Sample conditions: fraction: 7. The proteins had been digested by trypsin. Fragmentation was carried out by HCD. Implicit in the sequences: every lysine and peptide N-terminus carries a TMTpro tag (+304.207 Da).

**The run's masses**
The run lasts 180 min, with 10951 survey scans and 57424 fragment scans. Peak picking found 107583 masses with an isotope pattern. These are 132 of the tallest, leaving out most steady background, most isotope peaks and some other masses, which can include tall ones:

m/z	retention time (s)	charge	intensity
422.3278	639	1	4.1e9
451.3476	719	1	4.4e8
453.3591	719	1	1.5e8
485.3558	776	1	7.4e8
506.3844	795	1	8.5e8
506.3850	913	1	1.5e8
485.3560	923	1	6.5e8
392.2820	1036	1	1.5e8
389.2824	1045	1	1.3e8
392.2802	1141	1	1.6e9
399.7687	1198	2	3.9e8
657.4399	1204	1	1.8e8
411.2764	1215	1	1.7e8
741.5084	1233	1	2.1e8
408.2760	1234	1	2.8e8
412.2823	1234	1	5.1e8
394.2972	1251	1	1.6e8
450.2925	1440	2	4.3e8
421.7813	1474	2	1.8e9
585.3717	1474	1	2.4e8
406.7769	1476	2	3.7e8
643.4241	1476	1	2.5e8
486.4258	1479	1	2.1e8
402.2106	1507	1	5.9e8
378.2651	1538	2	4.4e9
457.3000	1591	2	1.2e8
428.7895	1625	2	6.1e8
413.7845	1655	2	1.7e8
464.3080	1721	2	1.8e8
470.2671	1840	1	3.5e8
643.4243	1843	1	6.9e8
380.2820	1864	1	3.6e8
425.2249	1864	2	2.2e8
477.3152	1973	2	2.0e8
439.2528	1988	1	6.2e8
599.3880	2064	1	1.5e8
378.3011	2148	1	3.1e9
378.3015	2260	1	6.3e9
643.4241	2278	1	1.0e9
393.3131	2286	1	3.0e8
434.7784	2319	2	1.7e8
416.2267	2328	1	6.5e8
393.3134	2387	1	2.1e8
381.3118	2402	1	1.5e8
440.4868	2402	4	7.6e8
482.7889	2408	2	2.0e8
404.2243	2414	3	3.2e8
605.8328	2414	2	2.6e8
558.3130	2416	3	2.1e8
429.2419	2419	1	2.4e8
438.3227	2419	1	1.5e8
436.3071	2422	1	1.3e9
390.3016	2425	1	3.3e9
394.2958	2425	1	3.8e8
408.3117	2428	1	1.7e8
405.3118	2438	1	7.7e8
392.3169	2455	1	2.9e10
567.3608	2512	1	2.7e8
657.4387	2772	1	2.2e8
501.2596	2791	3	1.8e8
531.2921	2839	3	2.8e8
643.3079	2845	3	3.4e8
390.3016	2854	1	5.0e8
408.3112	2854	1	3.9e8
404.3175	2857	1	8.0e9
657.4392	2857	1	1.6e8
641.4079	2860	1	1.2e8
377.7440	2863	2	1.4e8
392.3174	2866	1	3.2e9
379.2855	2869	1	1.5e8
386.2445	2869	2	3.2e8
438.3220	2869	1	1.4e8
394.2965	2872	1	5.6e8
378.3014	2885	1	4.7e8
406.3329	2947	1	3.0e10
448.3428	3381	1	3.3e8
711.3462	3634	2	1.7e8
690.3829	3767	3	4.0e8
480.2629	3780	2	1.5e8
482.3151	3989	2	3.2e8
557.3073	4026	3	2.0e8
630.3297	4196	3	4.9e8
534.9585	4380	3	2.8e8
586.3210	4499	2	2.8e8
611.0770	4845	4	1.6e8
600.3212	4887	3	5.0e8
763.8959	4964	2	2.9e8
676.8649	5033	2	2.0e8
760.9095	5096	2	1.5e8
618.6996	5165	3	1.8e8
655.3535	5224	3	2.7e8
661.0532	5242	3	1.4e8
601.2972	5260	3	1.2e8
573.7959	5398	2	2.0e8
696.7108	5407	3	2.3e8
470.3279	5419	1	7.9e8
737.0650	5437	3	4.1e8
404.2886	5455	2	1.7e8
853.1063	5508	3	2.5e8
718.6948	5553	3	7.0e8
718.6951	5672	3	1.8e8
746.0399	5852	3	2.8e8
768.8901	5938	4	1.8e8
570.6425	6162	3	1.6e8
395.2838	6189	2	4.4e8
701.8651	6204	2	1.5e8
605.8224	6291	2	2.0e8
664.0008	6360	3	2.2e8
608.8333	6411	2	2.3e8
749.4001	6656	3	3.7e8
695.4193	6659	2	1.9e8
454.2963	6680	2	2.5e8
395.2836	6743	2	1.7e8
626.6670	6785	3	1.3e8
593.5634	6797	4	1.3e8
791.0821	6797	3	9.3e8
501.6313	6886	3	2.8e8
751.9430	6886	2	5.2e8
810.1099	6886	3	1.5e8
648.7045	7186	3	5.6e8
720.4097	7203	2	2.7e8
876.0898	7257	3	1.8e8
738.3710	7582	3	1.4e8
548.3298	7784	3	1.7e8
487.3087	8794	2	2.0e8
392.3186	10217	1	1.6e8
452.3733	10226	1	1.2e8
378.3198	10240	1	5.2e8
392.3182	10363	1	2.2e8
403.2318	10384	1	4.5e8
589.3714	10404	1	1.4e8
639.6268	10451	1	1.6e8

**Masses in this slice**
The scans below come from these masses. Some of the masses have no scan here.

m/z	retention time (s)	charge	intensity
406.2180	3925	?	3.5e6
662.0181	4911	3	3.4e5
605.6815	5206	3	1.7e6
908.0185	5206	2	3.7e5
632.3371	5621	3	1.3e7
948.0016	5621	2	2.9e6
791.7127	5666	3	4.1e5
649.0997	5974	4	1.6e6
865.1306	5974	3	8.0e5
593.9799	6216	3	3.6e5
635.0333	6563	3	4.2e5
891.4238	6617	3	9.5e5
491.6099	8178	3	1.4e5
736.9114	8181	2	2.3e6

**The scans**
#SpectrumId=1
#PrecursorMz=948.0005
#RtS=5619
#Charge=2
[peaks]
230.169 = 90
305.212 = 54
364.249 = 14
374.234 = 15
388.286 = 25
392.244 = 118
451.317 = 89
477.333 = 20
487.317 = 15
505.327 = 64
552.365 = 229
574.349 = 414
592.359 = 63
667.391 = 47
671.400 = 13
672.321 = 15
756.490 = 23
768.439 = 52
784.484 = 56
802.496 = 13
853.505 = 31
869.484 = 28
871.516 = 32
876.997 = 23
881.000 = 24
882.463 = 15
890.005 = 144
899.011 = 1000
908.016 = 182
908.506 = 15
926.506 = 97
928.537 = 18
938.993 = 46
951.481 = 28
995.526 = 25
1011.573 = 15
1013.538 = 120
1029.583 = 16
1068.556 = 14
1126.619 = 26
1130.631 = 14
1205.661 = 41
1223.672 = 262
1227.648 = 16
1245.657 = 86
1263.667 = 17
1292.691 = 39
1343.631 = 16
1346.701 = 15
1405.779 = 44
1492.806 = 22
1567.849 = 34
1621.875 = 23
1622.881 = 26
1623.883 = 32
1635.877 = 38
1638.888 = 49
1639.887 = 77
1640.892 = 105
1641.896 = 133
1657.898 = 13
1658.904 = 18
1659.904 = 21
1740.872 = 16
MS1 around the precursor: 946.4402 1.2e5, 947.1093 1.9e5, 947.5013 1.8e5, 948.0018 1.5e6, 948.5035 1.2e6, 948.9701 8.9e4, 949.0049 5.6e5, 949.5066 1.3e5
Sequence: SLS(+79.97)PLSGTTDTK, probability 0.99
Peak labels:
ion	m/z
intact tag	305.21
a1+	364.25
b1+	392.24
y1+	451.32
a2+	477.33
b2-H2O+	487.32
b2+	505.33
y2+	552.37
b3-H3PO4+	574.35
y3+	667.39
b4-H3PO4+	671.40
b3+	672.32
y4+	768.44
b5-H3PO4+	784.48
y5+	869.48
b6-H3PO4+	871.52
b5+	882.46
precursor-H3PO4++	899.01
y6+	926.51
b7-H3PO4+	928.54
precursor-H2O++	938.99
b6-H2O+	951.48
y7-H2O+	995.53
y7+	1013.54
b8-H3PO4+	1029.58
y8+	1126.62
b9-H3PO4+	1130.63
y9-H2O+	1205.66
y9+	1223.67
b10-H3PO4+	1245.66
y10-H3PO4+	1292.69
b10+	1343.63
b11-H3PO4+	1346.70
y11-H3PO4+	1405.78

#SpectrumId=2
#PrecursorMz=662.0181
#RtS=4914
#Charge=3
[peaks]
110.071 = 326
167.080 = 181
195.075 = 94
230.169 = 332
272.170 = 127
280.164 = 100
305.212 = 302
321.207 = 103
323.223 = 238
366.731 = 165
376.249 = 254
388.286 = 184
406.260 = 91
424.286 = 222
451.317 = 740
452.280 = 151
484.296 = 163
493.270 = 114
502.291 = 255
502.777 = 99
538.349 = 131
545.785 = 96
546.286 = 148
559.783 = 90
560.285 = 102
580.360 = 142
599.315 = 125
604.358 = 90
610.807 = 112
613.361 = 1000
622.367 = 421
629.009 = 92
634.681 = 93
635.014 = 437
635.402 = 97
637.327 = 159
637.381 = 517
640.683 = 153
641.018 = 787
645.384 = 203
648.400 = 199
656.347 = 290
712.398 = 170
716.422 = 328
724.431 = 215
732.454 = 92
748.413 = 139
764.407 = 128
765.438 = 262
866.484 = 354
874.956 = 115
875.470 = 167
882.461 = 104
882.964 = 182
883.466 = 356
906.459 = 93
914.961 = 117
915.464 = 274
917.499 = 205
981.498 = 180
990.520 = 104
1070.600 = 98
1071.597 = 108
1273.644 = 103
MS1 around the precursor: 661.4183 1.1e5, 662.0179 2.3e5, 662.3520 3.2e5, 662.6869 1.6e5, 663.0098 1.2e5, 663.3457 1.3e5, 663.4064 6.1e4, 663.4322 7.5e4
Sequence: FM(+15.99)LPGDHTQGEK, probability 0.99
Peak labels:
ion	m/z
imm(H)	110.07
intact tag	305.21
a1+	424.29
y1+	451.32
b1+	452.28
y6-H2O++	493.27
b7++	559.78
b7++ iso1	560.29
y2+	580.36
b2+	599.32
y3+	637.38
precursor-CH4SO+++	640.68
b3-CH4SO+	648.40
precursor-NH3+++	656.35
b3+	712.40
y4-NH3+	748.41
y4+	765.44
b6-CH4SO+	917.50
b6+	981.50

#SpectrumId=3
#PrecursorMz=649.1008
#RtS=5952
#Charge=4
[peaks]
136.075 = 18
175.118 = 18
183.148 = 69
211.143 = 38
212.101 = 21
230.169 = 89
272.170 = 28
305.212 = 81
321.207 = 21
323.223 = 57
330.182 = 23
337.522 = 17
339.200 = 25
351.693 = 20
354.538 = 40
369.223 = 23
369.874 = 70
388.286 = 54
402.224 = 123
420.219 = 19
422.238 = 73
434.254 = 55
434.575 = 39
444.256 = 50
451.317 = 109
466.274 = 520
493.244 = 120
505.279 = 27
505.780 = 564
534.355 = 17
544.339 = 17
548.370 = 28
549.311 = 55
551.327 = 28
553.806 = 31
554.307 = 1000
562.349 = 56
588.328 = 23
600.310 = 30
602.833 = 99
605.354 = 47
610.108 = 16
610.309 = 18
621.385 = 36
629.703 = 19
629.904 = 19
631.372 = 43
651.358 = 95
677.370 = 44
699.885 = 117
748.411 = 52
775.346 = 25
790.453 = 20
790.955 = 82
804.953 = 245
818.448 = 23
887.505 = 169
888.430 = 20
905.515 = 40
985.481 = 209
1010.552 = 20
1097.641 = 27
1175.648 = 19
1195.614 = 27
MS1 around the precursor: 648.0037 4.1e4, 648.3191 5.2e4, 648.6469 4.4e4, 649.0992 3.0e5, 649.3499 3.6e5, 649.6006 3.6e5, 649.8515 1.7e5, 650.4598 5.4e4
Sequence: EPPRPEPPPPPLPLQT(+79.97)PPPR, probability 0.99
Peak labels:
ion	m/z
y1+	175.12
int(PL-CO)	183.15
int(PL)	211.14
y2+	272.17
intact tag	305.21
int(PLQ)	339.20
y3+	369.22
b1+	434.25
y8-H3PO4++	444.26
y4+	466.27
y8++	493.24
b6++	505.78
y5-H3PO4+	549.31
b7++	554.31
b8++	602.83
b9++	651.36
y6-H3PO4+	677.37
b10++	699.89
b11++	748.41
y6+	775.35
y7-H3PO4+	790.45
b12++	804.95
y8-H3PO4+	887.51
y7+	888.43
y8+	985.48
b6+	1010.55
y10-H3PO4+	1097.64
y10+	1195.61

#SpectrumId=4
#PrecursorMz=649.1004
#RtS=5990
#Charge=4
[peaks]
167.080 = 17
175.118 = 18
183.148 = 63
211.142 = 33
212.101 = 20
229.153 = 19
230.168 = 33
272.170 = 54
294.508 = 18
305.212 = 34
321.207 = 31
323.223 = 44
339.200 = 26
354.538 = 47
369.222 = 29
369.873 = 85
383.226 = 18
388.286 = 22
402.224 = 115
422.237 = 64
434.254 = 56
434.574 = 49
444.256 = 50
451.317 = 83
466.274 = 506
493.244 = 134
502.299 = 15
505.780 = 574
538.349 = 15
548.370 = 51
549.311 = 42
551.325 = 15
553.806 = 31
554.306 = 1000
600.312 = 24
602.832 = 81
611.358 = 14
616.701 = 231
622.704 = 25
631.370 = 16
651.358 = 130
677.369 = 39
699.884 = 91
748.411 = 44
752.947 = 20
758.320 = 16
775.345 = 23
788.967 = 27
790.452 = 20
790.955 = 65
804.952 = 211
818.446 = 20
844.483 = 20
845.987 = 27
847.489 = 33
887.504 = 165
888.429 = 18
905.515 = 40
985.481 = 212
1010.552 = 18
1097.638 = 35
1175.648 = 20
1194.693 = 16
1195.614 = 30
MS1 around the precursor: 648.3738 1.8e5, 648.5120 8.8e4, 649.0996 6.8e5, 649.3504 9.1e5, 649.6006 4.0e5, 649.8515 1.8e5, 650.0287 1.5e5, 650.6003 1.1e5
The same precursor as scan 3. The peaks in common include that scan's y2+, y3+, y4+, y6+, y7+, y8+, y8++ and y10+.
Sequence: EPPRPEPPPPPLPLQT(+79.97)PPPR, probability 0.99
Peak labels:
ion	m/z
y1+	175.12
int(PL-CO)	183.15
int(PL)	211.14
y2+	272.17
intact tag	305.21
int(PLQ)	339.20
y3+	369.22
b1+	434.25
y8-H3PO4++	444.26
y4+	466.27
y8++	493.24
int(PPPPL)	502.30
b6++	505.78
y5-H3PO4+	549.31
b7++	554.31
b8++	602.83
b9++	651.36
y6-H3PO4+	677.37
b10++	699.88
b11++	748.41
y6-NH3+	758.32
y6+	775.35
y7-H3PO4+	790.45
b12++	804.95
y8-H3PO4+	887.50
y7+	888.43
y8+	985.48
b6+	1010.55
y10-H3PO4+	1097.64
y11-H3PO4+	1194.69
y10+	1195.61

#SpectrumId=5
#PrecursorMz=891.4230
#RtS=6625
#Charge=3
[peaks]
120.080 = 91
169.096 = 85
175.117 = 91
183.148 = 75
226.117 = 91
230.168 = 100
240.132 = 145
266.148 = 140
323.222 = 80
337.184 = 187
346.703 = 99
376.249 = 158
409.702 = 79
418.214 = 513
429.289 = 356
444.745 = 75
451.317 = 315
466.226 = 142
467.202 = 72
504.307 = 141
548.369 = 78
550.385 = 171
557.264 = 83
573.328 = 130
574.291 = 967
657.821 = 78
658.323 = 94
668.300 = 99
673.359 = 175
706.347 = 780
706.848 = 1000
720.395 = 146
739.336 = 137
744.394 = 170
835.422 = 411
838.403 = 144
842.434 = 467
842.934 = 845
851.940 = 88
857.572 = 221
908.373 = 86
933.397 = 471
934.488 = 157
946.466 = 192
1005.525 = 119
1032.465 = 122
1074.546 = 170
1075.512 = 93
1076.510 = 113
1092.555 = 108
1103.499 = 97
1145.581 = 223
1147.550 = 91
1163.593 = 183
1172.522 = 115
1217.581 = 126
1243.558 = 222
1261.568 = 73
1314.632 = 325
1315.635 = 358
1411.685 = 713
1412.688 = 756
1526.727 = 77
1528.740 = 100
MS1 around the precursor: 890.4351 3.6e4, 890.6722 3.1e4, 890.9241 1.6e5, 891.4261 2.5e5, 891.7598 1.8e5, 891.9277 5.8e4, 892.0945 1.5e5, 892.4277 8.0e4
Sequence: EDEDDEEEDEFEPPIVK, probability 0.55
Peak labels:
ion	m/z
imm(F)	120.08
y5++	429.29
y1+	451.32
y2+	550.39
y5+	857.57
b5+	908.37

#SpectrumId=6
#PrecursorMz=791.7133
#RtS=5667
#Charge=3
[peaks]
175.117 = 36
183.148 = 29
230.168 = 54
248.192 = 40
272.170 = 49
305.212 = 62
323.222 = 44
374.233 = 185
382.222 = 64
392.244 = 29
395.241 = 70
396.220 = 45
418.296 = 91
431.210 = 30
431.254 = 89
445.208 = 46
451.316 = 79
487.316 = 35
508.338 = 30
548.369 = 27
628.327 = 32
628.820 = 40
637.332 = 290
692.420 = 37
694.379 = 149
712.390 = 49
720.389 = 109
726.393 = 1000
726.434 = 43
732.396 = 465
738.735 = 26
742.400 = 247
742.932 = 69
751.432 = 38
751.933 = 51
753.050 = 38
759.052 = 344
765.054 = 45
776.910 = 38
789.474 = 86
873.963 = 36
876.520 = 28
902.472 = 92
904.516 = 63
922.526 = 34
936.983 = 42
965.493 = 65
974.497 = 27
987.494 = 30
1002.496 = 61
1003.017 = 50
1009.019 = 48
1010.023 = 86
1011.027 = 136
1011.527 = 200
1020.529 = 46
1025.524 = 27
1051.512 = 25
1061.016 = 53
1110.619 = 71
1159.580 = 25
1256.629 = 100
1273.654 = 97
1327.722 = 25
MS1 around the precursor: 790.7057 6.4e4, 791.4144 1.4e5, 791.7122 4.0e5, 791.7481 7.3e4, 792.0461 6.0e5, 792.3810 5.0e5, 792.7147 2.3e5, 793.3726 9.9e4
Sequence: S(+79.97)GPPS(+79.97)PLPTATSFSGPRPR, probability 0.85
Peak labels:
ion	m/z
y1+	175.12
y2+	272.17
intact tag	305.21
b2-H3PO4+	431.25
y12-H2O++	628.33
y12-NH3++	628.82
y12++	637.33
y14++	742.40
precursor-H3PO4+++	759.05
y15-H3PO4++	776.91
y17-H3PO4++	873.96
y18-H3PO4++	902.47
y9-NH3+	987.49
b7-H3PO4+	1002.50
y11-NH3+	1159.58
y12-NH3+	1256.63
y12+	1273.65

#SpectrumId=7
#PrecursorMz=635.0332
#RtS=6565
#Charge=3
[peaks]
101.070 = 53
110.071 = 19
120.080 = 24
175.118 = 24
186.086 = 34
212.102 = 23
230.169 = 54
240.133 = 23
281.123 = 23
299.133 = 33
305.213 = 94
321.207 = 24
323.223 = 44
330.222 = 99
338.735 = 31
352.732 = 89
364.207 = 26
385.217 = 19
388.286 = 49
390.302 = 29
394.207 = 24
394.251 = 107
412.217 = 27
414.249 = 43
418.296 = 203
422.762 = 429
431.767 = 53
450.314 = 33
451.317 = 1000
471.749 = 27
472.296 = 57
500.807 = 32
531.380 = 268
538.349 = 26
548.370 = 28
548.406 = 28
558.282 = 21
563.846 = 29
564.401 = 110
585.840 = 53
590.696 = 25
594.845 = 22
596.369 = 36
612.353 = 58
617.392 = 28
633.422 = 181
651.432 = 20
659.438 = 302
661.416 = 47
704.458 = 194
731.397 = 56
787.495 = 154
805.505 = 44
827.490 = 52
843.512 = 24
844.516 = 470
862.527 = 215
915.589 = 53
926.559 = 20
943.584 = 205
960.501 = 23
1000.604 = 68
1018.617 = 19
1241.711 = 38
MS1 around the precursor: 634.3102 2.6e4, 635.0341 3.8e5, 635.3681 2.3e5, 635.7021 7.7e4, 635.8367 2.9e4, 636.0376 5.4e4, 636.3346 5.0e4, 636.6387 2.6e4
Sequence: LLQQGVGTAS(+79.97)IK, probability 0.99
Peak labels:
ion	m/z
imm(Q)	101.07
int(QG)	186.09
intact tag	305.21
y4-H3PO4++	352.73
a1+	390.30
b1+	418.30
y6-H3PO4++	431.77
y1+	451.32
y6-H2O++	471.75
b2+	531.38
y2+	564.40
y3-H3PO4+	633.42
b3+	659.44
y4-H3PO4+	704.46
y3+	731.40
b4+	787.50
y5-H3PO4+	805.51
b5-NH3+	827.49
b5+	844.52
y6-H3PO4+	862.53
a6+	915.59
b6-NH3+	926.56
b6+	943.58
y6+	960.50
b7+	1000.60
y8-H3PO4+	1018.62
b10-H3PO4+	1241.71

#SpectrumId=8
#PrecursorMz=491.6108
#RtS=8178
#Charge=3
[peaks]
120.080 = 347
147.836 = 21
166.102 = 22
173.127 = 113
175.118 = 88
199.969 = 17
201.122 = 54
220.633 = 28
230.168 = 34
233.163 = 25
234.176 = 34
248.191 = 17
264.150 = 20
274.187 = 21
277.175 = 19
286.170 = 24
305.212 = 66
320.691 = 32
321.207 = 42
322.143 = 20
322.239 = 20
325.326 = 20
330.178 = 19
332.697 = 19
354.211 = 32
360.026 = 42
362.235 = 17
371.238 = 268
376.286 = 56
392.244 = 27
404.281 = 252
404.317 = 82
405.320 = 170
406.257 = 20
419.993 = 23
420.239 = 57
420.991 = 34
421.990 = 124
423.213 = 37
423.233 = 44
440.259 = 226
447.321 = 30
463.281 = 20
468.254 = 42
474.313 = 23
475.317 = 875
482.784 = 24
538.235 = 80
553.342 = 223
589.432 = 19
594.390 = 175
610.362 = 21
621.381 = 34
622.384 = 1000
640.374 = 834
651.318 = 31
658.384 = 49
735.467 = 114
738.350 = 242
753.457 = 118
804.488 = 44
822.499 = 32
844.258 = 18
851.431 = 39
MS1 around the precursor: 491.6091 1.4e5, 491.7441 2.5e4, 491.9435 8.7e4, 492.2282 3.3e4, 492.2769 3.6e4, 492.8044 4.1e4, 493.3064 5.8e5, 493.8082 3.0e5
Sequence: VAFISLS(+79.97)PVR, probability 0.99
Peak labels:
ion	m/z
imm(F)	120.08
int(IS-CO)	173.13
y1+	175.12
int(IS)	201.12
y4-H3PO4++	220.63
y2+	274.19
y5-H3PO4++	277.18
intact tag	305.21
y6-H3PO4++	320.69
y3-NH3+	354.21
y3+	371.24
a1+	376.29
b1+	404.28
y4-H3PO4+	440.26
a2+	447.32
b2+	475.32
y4+	538.24
y5-H3PO4+	553.34
a3+	594.39
b3+	622.38
y6-H3PO4+	640.37
y5+	651.32
b4+	735.47
y6+	738.35
y7-H3PO4+	753.46
b5-H2O+	804.49
b5+	822.50
y7+	851.43

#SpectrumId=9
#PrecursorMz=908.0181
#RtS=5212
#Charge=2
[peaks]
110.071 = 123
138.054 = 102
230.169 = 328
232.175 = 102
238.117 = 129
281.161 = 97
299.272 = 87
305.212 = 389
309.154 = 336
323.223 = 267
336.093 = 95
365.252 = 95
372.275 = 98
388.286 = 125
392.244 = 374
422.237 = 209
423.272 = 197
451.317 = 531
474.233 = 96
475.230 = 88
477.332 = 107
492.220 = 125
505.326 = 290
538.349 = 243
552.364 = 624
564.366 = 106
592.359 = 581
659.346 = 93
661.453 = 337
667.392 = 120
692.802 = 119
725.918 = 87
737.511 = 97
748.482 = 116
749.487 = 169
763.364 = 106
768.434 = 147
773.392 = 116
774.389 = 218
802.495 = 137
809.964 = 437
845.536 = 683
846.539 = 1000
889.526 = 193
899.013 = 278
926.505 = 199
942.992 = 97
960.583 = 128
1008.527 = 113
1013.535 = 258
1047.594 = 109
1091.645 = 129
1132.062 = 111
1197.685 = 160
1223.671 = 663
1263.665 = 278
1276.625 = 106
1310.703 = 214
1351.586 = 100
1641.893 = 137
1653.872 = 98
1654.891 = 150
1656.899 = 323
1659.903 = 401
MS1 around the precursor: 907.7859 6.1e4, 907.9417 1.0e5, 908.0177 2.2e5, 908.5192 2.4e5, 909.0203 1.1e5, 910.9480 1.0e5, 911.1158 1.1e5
Relative to scan 1, the neutral mass is about 79.96 Da lighter. The peaks in common include scan 1's b2+, y1+, y2+, y3+, y4+, y6+, y7+ and y9+. Shifted by that mass: scan 1's b3+ to 592.36, b5+ to 802.50, b10+ to 1263.67.
Sequence: SLSPLSGTTDTK, probability 0.99
Peak labels:
ion	m/z
intact tag	305.21
b1+	392.24
y1+	451.32
a2+	477.33
b2+	505.33
y2+	552.36
a3+	564.37
b3+	592.36
y3+	667.39
y4+	768.43
b5+	802.50
b6+	889.53
precursor-H2O++	899.01
y6+	926.51
y7+	1013.54
b8+	1047.59
y9+	1223.67
b10+	1263.67
y10+	1310.70

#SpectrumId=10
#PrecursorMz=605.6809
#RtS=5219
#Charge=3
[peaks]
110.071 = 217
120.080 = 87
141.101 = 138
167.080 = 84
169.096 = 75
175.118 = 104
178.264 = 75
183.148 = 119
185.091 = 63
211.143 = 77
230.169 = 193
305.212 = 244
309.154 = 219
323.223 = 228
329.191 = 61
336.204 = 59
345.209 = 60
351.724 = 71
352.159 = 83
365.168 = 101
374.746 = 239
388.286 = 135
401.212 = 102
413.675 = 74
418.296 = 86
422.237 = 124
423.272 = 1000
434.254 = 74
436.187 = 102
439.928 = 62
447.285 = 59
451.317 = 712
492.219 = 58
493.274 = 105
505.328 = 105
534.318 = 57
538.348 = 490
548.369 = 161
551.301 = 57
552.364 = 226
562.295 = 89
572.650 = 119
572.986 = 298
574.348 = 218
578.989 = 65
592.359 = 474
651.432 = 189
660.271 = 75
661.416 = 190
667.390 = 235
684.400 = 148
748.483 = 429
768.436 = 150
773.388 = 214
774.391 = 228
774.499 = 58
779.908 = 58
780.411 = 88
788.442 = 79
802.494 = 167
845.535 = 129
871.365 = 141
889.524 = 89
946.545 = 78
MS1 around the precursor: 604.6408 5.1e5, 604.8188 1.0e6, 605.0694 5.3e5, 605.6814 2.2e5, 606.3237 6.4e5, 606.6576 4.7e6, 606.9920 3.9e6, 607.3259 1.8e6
Same neutral mass as scan 9, in a different charge state and at about the same time. The peaks in common include scan 9's b2+, b3+, b5+, b6+, y1+, y2+, y3+ and y4+.
Sequence: SLSPLSGTTDTK, probability 0.99
Peak labels:
ion	m/z
intact tag	305.21
y1+	451.32
b2+	505.33
y2+	552.36
b3-H2O+	574.35
b3+	592.36
y3+	667.39
y4+	768.44
a5+	774.50
b5+	802.49
b6+	889.52
b7+	946.55

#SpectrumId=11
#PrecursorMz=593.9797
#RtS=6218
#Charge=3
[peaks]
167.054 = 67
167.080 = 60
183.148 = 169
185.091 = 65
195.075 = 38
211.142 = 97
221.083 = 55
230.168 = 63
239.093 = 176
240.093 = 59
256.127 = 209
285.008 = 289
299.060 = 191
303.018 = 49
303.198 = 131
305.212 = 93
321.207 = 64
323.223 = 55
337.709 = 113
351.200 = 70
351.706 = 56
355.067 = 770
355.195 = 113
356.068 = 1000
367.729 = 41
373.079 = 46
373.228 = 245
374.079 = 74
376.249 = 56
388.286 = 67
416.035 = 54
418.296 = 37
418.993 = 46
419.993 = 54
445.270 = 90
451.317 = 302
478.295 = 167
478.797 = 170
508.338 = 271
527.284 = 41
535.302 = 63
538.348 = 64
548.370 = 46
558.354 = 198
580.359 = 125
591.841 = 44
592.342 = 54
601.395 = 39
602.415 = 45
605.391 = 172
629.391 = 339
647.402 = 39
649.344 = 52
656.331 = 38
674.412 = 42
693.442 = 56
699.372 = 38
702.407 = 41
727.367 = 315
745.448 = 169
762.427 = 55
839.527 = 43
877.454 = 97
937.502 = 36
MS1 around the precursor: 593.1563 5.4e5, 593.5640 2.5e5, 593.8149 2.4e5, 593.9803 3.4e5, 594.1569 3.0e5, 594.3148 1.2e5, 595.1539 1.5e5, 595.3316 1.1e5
Sequence: AS(+79.97)LAPLAS(+79.97)PGK, probability 0.98
Peak labels:
ion	m/z
y3++	303.20
intact tag	305.21
y4-H3PO4++	337.71
y5-H3PO4++	373.23
b1+	376.25
b2-H3PO4+	445.27
y1+	451.32
y7-H3PO4++	478.30
y7-H3PO4++ iso1	478.80
y2+	508.34
y7++	527.28
b3-H3PO4+	558.35
y3+	605.39
b4-H3PO4+	629.39
b3+	656.33
y4-H3PO4+	674.41
a4+	699.37
b4+	727.37
y5-H3PO4+	745.45
b6-H3PO4+	839.53
b6+	937.50

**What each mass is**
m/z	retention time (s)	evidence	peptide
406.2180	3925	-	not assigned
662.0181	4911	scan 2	FM(+15.99)LPGDHTQGEK
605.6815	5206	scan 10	SLSPLSGTTDTK
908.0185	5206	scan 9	SLSPLSGTTDTK
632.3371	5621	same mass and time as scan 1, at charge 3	SLS(+79.97)PLSGTTDTK
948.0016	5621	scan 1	SLS(+79.97)PLSGTTDTK
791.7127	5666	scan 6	S(+79.97)GPPS(+79.97)PLPTATSFSGPRPR
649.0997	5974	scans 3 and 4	EPPRPEPPPPPLPLQT(+79.97)PPPR
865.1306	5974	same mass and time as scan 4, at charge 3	EPPRPEPPPPPLPLQT(+79.97)PPPR
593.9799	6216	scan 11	AS(+79.97)LAPLAS(+79.97)PGK
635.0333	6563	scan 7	LLQQGVGTAS(+79.97)IK
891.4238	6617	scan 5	EDEDDEEEDEFEPPIVK (uncertain)
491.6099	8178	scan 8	VAFISLS(+79.97)PVR
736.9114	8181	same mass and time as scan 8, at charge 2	VAFISLS(+79.97)PVR